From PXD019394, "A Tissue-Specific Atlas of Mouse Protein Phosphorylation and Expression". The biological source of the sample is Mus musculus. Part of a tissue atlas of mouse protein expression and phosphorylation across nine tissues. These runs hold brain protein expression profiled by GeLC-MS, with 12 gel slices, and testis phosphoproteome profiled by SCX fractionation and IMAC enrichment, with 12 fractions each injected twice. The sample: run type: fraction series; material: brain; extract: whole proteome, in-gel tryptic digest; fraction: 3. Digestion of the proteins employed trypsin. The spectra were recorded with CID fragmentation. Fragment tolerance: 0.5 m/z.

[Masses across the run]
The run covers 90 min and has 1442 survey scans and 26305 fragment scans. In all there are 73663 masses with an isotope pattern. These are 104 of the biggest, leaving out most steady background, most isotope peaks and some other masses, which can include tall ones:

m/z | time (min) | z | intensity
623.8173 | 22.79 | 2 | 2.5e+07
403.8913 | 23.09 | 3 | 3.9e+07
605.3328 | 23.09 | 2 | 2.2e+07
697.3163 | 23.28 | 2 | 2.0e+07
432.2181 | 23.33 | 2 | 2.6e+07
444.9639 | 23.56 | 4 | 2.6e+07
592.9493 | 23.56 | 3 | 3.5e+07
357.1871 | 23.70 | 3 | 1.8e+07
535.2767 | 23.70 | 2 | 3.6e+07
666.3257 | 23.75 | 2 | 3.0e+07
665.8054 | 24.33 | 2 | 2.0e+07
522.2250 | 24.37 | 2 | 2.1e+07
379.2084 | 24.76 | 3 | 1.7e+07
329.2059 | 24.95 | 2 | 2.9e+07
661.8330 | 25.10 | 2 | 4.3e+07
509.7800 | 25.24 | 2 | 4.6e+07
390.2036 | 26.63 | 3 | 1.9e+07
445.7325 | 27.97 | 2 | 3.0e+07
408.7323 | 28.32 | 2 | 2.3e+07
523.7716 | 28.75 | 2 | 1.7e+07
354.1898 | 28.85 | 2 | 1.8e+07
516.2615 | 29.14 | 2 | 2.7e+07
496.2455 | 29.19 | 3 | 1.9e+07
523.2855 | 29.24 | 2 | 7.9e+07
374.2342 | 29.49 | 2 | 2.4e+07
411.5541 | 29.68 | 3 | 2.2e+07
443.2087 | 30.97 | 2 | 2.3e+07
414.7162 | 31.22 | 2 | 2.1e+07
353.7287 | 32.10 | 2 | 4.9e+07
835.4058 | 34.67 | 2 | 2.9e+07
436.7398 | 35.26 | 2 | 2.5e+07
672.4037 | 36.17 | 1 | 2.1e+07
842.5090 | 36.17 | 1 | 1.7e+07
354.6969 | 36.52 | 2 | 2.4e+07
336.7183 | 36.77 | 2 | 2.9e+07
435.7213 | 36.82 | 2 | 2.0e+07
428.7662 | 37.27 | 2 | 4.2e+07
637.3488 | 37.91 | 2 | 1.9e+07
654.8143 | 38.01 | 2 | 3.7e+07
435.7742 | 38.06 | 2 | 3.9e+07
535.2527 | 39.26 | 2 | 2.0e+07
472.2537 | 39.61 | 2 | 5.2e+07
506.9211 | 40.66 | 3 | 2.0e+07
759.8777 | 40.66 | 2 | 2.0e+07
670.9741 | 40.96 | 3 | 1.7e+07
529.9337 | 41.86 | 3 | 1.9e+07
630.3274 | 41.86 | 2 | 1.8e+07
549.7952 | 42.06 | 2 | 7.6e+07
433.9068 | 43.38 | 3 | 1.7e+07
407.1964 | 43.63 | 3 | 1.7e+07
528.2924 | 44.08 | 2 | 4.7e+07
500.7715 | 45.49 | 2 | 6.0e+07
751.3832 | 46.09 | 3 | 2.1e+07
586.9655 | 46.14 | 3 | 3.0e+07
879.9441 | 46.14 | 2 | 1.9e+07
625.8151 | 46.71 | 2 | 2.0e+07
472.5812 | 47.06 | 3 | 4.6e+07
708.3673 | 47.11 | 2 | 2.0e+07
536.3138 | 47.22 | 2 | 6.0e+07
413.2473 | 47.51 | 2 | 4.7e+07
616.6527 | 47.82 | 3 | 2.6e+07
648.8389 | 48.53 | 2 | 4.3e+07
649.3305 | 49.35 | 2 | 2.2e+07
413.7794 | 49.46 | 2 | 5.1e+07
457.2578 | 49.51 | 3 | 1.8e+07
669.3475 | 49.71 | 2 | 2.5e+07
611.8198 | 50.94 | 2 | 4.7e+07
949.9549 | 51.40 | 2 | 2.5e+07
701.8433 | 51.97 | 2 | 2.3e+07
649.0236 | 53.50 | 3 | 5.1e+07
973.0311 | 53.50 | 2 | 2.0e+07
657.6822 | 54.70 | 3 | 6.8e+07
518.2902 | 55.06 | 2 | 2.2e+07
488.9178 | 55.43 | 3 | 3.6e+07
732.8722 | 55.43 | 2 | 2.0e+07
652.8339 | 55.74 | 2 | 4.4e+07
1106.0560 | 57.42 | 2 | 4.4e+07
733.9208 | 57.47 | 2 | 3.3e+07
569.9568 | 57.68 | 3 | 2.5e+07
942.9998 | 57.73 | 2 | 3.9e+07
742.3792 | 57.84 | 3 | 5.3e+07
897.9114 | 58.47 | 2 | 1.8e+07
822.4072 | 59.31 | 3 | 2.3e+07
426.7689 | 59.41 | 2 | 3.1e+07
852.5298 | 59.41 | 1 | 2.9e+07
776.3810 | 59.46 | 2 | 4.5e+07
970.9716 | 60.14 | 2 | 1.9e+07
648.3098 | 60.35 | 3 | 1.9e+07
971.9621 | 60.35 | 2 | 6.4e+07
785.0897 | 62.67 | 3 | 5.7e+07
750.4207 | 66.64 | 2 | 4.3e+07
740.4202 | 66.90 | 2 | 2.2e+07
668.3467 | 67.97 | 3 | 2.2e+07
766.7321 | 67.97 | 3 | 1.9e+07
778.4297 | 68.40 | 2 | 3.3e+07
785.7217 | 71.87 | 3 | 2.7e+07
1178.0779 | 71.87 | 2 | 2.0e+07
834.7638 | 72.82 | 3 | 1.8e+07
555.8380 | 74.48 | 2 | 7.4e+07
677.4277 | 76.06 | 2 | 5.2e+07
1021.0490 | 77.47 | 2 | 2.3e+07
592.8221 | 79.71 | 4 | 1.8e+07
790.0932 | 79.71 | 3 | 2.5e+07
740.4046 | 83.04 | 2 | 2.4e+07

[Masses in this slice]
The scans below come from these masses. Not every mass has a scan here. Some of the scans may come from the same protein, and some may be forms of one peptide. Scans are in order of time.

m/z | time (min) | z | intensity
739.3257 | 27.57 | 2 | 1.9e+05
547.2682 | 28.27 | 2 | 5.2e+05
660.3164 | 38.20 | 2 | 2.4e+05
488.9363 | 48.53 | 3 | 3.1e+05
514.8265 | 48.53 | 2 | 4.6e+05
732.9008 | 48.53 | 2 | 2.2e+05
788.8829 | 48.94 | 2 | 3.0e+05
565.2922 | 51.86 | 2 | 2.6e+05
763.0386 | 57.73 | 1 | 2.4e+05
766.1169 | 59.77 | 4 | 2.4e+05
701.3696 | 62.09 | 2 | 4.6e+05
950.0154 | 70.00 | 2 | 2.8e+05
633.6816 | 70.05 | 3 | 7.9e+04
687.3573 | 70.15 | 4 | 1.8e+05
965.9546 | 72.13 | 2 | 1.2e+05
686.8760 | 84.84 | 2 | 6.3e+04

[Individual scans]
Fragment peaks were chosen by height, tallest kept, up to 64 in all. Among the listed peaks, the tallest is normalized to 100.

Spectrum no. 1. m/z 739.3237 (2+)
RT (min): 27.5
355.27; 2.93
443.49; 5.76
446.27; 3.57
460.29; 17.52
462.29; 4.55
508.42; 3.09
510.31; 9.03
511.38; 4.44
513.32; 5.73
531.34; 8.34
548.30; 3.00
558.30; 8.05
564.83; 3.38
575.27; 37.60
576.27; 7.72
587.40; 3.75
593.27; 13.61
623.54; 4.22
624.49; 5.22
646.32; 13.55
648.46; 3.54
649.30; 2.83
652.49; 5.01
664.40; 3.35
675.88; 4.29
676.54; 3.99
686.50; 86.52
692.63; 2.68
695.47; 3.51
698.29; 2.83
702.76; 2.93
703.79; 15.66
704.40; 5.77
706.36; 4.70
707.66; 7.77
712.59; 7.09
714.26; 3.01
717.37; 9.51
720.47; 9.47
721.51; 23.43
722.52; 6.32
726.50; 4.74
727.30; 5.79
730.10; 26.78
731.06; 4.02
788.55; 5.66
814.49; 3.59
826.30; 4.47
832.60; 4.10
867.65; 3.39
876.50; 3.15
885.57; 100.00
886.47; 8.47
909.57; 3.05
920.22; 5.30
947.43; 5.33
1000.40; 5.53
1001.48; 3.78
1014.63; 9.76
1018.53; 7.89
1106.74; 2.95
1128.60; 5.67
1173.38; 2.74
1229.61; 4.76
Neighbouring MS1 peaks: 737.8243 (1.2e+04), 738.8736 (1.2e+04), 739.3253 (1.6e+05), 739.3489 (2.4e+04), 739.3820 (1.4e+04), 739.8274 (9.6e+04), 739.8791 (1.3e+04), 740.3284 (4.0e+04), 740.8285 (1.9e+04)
Peptide: EGYNEPAADAPSEK
Certainty: almost certain
Explained peaks: 885.57 (y(9)+); 575.27 (b(5)-H2O+); 730.10 (prec-H2O++); 460.29 (y(4)+); 593.27 (b(5)+); 646.32 (y(6)+); 1014.63 (y(10)+); 717.37 (y(7)+); 886.47 (y(9)+ isotope); 531.34 (y(5)+); 1018.53 (b(10)+); 513.32 (y(5)-H2O+); 1128.60 (y(11)+); 788.55 (y(8)+); 1000.40 (b(10)-H2O+); 947.43 (b(9)+); 446.27 (b(4)-H2O+); 564.83 (y(11)++)

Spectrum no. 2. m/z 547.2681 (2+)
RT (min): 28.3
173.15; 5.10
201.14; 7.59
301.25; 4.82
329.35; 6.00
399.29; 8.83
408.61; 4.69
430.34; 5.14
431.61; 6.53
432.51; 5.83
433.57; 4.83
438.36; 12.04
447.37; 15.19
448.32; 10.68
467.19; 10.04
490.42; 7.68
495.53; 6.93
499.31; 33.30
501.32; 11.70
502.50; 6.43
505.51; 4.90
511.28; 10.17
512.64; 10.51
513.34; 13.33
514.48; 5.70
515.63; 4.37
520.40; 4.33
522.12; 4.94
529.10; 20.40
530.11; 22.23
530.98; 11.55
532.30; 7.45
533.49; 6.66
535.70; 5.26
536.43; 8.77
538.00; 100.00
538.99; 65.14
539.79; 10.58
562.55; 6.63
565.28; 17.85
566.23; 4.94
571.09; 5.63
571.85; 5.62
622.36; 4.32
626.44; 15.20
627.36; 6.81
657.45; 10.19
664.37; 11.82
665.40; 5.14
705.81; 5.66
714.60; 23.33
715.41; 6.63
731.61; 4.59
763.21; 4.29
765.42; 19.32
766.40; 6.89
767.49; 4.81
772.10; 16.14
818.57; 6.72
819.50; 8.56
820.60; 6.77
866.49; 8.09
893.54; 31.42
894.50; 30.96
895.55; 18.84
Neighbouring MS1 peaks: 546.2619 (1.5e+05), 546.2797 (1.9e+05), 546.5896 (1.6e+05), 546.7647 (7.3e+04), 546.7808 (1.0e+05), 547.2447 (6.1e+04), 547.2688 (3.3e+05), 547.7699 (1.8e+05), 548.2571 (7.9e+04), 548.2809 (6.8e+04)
Peptide: SLGATVC(cam)ETR
Certainty: almost certain
Explained peaks: 538.00 (prec-H2O++); 893.54 (y(8)+); 765.42 (y(6)+); 565.28 (y(4)+); 447.37 (y(8)++); 438.36 (y(8)-H2O++); 664.37 (y(5)+); 501.32 (a(6)+); 511.28 (b(6)-H2O+); 819.50 (y(7)-NH3+); 201.14 (b(2)+); 766.40 (y(6)+ isotope); 329.35 (b(4)+); 665.40 (y(5)+ isotope); 430.34 (b(5)+); 173.15 (a(2)+); 566.23 (y(4)+ isotope); 301.25 (a(4)+)

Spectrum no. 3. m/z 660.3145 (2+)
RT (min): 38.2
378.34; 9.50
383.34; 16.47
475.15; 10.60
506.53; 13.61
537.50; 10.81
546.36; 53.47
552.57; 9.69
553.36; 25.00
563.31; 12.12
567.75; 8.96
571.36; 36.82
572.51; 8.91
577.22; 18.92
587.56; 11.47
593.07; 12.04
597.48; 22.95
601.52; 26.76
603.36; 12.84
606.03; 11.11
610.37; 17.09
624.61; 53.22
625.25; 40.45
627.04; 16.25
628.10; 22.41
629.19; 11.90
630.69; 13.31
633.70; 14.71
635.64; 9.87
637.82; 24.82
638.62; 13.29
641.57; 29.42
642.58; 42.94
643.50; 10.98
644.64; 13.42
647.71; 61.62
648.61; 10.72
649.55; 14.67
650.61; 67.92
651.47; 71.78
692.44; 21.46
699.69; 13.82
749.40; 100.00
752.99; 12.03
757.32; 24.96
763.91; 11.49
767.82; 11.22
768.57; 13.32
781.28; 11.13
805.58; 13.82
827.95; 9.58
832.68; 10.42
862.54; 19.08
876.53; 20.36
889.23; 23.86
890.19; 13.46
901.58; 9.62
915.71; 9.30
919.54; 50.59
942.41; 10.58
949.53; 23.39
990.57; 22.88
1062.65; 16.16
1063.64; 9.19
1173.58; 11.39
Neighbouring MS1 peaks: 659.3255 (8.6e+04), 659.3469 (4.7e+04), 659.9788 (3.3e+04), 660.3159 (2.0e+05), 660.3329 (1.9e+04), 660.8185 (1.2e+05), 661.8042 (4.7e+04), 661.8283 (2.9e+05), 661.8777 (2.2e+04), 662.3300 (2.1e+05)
Peptide: DLTAGLGENAC(cam)AK
Certainty: almost certain
Explained peaks: 749.40 (y(7)+); 651.47 (prec-H2O++); 546.36 (y(11)++); 919.54 (y(9)+); 571.36 (b(6)+); 553.36 (b(6)-H2O+); 990.57 (y(10)+); 692.44 (y(6)+); 862.54 (y(8)+); 610.37 (b(7)-H2O+); 383.34 (b(4)-H2O+); 563.31 (y(5)+); 1173.58 (b(12)+); 378.34 (y(3)+); 572.51 (b(6)+ isotope)

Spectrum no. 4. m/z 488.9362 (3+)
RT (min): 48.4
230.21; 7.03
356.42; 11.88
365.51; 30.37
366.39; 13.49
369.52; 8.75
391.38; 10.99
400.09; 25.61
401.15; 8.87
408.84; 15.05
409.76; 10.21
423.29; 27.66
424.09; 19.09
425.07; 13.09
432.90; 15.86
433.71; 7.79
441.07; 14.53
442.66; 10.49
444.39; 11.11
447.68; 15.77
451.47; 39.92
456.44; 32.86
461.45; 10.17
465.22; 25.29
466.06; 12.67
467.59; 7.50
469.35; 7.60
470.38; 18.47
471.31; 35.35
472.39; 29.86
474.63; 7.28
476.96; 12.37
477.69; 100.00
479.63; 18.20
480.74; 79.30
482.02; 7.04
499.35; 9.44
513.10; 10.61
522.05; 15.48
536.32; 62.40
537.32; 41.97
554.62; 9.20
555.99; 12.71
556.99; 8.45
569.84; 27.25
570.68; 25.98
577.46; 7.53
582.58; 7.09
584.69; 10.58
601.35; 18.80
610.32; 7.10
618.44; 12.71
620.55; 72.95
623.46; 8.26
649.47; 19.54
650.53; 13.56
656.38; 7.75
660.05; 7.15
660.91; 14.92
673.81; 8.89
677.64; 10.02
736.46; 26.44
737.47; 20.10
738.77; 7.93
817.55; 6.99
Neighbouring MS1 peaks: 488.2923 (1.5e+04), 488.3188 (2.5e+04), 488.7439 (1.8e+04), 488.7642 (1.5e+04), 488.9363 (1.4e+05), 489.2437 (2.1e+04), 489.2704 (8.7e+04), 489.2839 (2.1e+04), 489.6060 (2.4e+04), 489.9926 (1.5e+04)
Peptide: TKELEQSLLFEK
Certainty: almost certain
Explained peaks: 536.32 (y(4)+); 456.44 (b(8)-H2O++); 365.51 (b(6)++); 423.29 (y(3)+); 736.46 (y(6)+); 465.22 (b(8)++); 649.47 (y(5)+); 601.35 (b(5)+); 432.90 (y(7)++); 522.05 (b(9)++); 408.84 (b(7)++); 618.44 (y(10)++); 660.05 (b(11)++); 230.21 (b(2)+)

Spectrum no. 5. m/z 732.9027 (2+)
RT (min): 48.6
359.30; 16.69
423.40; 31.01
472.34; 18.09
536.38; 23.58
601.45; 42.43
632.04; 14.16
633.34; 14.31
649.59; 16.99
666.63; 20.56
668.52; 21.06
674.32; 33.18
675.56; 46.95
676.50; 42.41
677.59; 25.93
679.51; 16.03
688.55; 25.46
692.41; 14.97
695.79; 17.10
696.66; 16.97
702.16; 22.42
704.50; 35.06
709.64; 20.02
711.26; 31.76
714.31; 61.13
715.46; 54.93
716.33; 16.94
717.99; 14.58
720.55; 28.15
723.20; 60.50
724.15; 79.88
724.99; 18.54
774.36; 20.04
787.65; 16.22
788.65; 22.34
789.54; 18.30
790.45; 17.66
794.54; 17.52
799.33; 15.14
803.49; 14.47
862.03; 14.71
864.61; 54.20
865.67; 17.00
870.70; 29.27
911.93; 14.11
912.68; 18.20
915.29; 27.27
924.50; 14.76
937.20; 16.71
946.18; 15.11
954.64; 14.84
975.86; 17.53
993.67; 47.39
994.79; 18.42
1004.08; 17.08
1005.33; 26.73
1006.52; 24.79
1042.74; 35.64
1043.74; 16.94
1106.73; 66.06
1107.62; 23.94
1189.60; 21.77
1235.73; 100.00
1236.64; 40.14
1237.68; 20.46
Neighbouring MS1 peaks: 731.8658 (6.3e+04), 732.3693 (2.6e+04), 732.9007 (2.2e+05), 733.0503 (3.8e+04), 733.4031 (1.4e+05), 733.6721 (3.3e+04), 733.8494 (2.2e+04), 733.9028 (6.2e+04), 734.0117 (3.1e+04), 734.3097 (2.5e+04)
Same neutral mass as scan 4, in a different charge state and at about the same time. Shared peaks include that scan's b(5)+, y(3)+, y(4)+ and y(5)+.
Peptide: TKELEQSLLFEK
Certainty: almost certain
Explained peaks: 1235.73 (y(10)+); 724.15 (prec-H2O++); 1106.73 (y(9)+); 864.61 (y(7)+); 993.67 (y(8)+); 601.45 (b(5)+); 1236.64 (y(10)+ isotope); 1042.74 (b(9)+); 423.40 (y(3)+); 1107.62 (y(9)+ isotope); 536.38 (y(4)+); 994.79 (y(8)+ isotope); 912.68 (b(8)-NH3+); 472.34 (b(4)+); 865.67 (y(7)+ isotope); 649.59 (y(5)+); 1043.74 (b(9)+ isotope); 359.30 (b(3)+)

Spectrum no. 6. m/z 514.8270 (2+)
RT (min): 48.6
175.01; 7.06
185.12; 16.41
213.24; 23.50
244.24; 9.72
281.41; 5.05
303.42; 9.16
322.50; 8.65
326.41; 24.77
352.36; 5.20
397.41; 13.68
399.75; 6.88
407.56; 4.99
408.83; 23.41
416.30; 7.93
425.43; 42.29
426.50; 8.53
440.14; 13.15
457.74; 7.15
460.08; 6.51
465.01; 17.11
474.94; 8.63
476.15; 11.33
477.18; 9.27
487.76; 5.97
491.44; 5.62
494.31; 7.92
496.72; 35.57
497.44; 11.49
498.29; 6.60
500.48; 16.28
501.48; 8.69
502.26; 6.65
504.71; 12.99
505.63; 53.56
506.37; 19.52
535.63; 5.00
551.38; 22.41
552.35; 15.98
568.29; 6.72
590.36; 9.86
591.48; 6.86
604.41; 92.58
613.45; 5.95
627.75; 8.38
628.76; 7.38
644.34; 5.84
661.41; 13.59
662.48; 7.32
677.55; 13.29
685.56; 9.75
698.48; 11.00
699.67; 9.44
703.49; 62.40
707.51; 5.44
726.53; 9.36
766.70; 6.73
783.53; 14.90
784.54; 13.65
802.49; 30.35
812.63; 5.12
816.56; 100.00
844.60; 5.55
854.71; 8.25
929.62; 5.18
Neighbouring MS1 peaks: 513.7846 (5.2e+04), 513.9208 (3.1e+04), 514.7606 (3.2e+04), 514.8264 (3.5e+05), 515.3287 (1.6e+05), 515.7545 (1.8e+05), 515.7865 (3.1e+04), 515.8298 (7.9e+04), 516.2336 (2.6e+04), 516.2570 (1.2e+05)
Peptide: VLLVSTLQR
Certainty: almost certain
Explained peaks: 816.56 (y(7)+); 604.41 (y(5)+); 703.49 (y(6)+); 505.63 (prec-H2O++); 425.43 (b(4)+); 326.41 (b(3)+); 213.24 (b(2)+); 408.83 (y(7)++); 397.41 (a(4)+); 726.53 (b(7)+); 426.50 (b(4)+ isotope); 854.71 (b(8)+); 416.30 (y(3)+); 494.31 (b(5)-H2O+); 613.45 (b(6)+); 352.36 (y(6)++); 929.62 (y(8)+)

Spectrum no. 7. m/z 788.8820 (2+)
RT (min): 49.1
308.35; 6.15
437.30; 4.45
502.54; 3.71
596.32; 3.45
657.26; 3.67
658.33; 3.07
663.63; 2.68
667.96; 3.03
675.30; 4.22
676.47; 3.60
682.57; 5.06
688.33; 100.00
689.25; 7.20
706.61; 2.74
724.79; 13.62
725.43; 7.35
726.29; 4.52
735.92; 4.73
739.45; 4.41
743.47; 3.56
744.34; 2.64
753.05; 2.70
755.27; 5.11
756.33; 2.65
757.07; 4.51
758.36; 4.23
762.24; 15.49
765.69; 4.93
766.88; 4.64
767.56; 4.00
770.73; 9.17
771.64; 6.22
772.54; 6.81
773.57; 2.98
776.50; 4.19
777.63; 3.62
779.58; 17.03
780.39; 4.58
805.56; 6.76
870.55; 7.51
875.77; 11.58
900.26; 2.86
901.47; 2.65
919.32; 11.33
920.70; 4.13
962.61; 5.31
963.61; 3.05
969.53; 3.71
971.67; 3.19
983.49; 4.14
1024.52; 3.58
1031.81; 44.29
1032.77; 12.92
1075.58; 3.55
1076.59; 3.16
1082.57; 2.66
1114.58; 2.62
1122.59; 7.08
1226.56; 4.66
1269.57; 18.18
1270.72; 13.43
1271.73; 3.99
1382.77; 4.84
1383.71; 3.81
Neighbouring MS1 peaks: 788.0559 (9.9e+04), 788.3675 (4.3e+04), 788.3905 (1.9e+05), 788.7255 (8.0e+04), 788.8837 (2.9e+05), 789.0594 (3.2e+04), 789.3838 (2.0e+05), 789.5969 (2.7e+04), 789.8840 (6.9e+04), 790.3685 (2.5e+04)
Peptide: DLC(cam)IISAQNVQC(cam)R
Certainty: more likely than not
Explained peaks: 779.58 (prec-H2O++); 755.27 (b(7)-H2O+); 1075.58 (y(9)+); 756.33 (b(7)-H2O+ isotope); 1114.58 (b(10)+)

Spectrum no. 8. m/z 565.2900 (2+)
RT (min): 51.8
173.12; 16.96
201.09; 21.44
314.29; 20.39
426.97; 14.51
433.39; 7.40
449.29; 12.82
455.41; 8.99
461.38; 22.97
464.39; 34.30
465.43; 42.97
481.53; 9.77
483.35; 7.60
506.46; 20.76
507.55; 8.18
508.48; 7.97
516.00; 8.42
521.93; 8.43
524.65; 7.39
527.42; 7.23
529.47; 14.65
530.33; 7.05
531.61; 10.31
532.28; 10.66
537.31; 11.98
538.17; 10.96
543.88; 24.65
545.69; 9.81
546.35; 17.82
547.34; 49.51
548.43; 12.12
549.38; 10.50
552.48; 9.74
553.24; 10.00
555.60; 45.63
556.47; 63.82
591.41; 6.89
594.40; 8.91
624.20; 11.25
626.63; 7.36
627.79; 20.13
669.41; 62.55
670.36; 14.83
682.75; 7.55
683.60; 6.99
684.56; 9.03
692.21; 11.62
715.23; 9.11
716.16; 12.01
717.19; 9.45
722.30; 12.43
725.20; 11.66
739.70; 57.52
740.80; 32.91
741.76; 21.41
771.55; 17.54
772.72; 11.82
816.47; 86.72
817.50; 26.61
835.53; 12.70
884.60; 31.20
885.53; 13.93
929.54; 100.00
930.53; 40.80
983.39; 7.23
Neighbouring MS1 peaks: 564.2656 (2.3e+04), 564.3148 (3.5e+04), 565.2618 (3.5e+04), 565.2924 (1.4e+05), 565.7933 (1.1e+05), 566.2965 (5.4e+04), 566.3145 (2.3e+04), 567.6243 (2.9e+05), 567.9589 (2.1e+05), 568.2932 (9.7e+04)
Peptide: SLLFYTEEK
Certainty: almost certain
Explained peaks: 929.54 (y(7)+); 816.47 (y(6)+); 556.47 (prec-H2O++); 669.41 (y(5)+); 465.43 (y(7)++); 930.53 (y(7)+ isotope); 817.50 (y(6)+ isotope); 461.38 (b(4)+); 201.09 (b(2)+); 506.46 (y(4)+); 314.29 (b(3)+); 173.12 (a(2)+); 670.36 (y(5)+ isotope); 521.93 (y(8)++); 507.55 (y(4)+ isotope); 433.39 (a(4)+)

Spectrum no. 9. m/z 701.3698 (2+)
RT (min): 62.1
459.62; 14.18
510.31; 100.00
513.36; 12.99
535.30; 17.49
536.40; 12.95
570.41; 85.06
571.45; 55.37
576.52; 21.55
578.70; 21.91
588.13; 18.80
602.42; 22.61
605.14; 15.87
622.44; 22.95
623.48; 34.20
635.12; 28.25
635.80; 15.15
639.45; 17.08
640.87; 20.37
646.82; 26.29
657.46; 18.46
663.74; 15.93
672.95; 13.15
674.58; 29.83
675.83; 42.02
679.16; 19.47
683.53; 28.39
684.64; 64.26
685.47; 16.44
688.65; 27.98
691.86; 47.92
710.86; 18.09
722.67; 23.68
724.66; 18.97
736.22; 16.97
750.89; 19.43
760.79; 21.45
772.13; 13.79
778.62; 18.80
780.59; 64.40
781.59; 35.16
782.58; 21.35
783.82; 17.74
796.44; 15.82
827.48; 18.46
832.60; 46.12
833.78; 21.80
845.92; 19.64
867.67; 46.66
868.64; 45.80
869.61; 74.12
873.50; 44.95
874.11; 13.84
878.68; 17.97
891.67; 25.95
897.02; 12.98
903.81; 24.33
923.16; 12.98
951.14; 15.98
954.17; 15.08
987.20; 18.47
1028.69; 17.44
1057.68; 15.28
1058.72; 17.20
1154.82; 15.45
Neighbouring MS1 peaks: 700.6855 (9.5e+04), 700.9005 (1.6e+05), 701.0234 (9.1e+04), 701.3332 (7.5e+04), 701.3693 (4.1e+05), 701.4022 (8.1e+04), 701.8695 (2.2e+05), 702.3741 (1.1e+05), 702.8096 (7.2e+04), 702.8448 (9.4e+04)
Peptide: GGLFC(cam)SPLPGAGLR
Certainty: almost certain
Explained peaks: 570.41 (y(6)+); 780.59 (y(8)+); 867.67 (y(9)+); 832.60 (b(8)+); 781.59 (y(8)+ isotope); 683.53 (y(7)+); 622.44 (b(6)+); 833.78 (b(8)+ isotope); 588.13 (y(11)++); 535.30 (b(5)+); 1057.68 (b(11)+); 672.95 (y(13)++)

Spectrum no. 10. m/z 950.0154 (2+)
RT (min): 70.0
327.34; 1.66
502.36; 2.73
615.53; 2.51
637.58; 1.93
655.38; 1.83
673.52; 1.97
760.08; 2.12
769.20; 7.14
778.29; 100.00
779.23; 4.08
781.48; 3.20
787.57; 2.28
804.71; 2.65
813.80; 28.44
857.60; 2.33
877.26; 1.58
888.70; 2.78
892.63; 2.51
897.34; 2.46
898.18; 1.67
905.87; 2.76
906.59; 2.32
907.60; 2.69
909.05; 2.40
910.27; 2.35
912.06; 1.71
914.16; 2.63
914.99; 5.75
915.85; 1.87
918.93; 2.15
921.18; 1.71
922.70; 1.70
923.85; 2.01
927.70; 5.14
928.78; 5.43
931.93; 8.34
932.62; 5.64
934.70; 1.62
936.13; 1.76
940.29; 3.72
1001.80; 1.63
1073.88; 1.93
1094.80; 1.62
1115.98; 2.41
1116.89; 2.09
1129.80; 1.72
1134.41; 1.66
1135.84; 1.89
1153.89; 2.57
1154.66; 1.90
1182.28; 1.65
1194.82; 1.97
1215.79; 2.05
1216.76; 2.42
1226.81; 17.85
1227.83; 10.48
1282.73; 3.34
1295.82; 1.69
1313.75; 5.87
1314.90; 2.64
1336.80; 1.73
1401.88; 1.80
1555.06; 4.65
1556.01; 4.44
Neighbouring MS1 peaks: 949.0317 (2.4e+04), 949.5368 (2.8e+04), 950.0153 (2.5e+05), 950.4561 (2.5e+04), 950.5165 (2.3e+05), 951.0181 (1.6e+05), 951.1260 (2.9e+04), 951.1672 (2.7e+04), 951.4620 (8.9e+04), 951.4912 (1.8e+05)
Peptide: WSAPGSSPQLTTAILEIK
Certainty: almost certain
Explained peaks: 778.29 (y(15)++); 813.80 (y(16)++); 1226.81 (y(11)+); 1227.83 (y(11)+ isotope); 1313.75 (y(12)+); 1555.06 (y(15)+); 1556.01 (y(15)+ isotope); 888.70 (y(8)+); 502.36 (y(4)+); 1314.90 (y(12)+ isotope); 615.53 (y(5)+); 787.57 (y(7)+)

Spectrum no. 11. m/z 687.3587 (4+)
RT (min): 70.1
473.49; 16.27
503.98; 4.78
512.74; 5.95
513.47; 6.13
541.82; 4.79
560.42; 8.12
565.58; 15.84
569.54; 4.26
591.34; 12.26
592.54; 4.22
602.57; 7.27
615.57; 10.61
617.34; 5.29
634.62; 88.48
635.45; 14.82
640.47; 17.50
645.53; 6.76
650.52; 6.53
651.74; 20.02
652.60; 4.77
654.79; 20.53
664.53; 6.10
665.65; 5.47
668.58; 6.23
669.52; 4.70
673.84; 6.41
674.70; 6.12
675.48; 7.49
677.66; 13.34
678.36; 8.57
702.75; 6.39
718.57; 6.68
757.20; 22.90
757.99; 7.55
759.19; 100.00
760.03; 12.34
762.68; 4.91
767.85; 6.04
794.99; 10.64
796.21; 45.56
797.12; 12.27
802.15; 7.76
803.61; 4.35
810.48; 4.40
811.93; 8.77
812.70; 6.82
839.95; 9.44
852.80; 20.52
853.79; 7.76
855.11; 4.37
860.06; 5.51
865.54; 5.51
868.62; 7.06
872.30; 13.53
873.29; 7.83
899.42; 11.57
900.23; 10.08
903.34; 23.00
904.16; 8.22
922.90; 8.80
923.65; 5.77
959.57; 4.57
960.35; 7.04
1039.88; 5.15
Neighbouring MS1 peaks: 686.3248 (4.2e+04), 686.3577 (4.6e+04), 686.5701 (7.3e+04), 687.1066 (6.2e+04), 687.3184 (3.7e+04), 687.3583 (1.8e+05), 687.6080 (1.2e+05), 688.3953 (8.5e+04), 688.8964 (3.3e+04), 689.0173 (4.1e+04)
Peptide: QTLEPVC(cam)ITLGDQHTLWALDIHGK via the M+1 peak
Certainty: highly likely
Not ruled out: QTLEPVC(cam)ITLGDQ(deam)HTLWALDIHGK (less likely)
The extra dalton could be deamidation or an isotope peak.
Explained peaks (top candidate): 796.21 (y(14)++); 903.34 (y(16)++); 852.80 (y(15)++); 959.57 (y(17)++)

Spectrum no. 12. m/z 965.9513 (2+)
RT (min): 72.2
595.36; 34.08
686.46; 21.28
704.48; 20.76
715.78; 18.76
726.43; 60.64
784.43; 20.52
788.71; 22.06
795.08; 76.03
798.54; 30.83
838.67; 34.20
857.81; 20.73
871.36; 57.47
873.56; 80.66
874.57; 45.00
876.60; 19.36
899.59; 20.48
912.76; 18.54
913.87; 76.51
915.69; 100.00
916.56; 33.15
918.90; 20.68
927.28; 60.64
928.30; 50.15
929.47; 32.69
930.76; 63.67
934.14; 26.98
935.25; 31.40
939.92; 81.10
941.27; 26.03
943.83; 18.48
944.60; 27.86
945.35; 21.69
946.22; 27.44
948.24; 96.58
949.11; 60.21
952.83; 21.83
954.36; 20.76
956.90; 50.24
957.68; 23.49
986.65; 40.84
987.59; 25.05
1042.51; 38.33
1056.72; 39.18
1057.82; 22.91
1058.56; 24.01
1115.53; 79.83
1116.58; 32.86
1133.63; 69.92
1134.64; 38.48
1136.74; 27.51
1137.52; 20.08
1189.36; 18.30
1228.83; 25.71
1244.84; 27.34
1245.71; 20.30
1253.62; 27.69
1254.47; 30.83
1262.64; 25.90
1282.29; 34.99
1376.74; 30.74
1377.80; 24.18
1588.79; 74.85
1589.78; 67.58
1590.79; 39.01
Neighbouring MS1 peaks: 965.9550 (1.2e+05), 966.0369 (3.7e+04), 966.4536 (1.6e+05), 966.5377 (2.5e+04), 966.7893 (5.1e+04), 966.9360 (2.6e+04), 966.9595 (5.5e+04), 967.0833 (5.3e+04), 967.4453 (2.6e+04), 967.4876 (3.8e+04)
Peptide: TPGSPDNEFLFMYSVAR
Certainty: almost certain
Explained peaks: 915.69 (y(16)++); 873.56 (y(7)+); 795.08 (y(13)++); 1588.79 (y(13)+); 1133.63 (y(9)+); 1589.78 (y(13)+ isotope); 726.43 (y(6)+); 956.90 (prec-H2O++); 874.57 (y(7)+ isotope); 986.65 (y(8)+); 1134.64 (y(9)+ isotope); 838.67 (y(14)++); 595.36 (y(5)+); 1376.74 (y(11)+); 1262.64 (y(10)+); 987.59 (y(8)+ isotope); 1377.80 (y(11)+ isotope); 1058.56 (b(10)+); 945.35 (b(9)+)

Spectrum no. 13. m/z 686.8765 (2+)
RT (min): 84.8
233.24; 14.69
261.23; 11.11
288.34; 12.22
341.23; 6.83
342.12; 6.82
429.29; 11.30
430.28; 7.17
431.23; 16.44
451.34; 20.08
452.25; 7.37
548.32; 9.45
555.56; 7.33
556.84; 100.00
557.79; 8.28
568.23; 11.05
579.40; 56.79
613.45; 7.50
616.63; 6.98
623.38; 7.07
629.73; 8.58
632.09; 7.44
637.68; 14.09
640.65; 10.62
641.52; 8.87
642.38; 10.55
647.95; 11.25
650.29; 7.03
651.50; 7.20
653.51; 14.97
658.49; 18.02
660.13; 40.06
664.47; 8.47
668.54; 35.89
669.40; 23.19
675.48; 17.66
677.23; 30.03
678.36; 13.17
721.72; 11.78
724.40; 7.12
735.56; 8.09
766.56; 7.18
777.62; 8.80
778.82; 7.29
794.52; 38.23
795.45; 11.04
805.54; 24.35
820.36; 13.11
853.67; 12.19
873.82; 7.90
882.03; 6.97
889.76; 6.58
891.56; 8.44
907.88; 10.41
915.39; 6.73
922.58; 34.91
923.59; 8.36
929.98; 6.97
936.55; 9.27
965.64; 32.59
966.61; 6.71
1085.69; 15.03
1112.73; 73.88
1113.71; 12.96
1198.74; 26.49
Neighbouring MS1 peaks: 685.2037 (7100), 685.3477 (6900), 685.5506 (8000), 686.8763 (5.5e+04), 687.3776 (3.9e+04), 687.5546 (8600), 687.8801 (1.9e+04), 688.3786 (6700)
Peptide: FIFC(cam)LIQYLR
Certainty: almost certain
Explained peaks: 556.84 (y(8)++); 1112.73 (y(8)+); 579.40 (y(4)+); 794.52 (b(6)+); 922.58 (b(7)+); 965.64 (y(7)+); 1198.74 (b(9)+); 805.54 (y(6)+); 451.34 (y(3)+); 675.48 (y(5)-NH3+); 1085.69 (b(8)+); 233.24 (a(2)+); 1113.71 (y(8)+ isotope); 288.34 (y(2)+); 261.23 (b(2)+); 568.23 (b(4)+); 795.45 (b(6)+ isotope); 923.59 (b(7)+ isotope); 613.45 (y(9)++); 452.25 (y(3)+ isotope); 766.56 (a(6)+); 966.61 (y(7)+ isotope)

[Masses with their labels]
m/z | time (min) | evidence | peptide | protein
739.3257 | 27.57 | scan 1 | EGYNEPAADAPSEK | Ubr3
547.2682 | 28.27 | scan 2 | SLGATVC(cam)ETR | Tecpr2
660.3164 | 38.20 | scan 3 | DLTAGLGENAC(cam)AK | Ubr3
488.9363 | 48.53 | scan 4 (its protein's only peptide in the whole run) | TKELEQSLLFEK | Clip1 (rests on one peptide)
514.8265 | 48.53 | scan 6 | VLLVSTLQR | Tecpr2
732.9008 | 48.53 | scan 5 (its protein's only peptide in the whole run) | TKELEQSLLFEK | Clip1 (rests on one peptide)
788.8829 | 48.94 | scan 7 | DLC(cam)IISAQNVQC(cam)R (uncertain) | Tecpr2, if the peptide is right
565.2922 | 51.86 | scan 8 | SLLFYTEEK | Tecpr2
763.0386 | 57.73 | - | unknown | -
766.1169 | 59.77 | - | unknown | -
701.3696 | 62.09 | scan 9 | GGLFC(cam)SPLPGAGLR | Tecpr2
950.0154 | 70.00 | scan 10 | WSAPGSSPQLTTAILEIK | Ubr3
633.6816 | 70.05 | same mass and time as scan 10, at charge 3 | WSAPGSSPQLTTAILEIK | Ubr3
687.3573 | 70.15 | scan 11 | QTLEPVC(cam)ITLGDQHTLWALDIHGK via the M+1 peak | Tecpr2
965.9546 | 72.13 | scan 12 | TPGSPDNEFLFMYSVAR | Ubr3
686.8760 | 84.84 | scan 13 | FIFC(cam)LIQYLR | Ubr3

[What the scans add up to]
- Scans 1, 3, 10, 12 and 13: 5 peptides of E3 ubiquitin-protein ligase UBR3 (Ubr3, Q5U430). These scans cover residues 213-236, 278-290, 1069-1086 and 1440-1456 of its 1889 residues.
- Scans 2, 6, 8, 9 and 11: 5 peptides of MKIAA0297 protein (Tecpr2, Q6ZQE1). These scans cover residues 192-209, 391-400, 851-864 and 1002-1025 of its 1431 residues. Scan 7 may belong here too.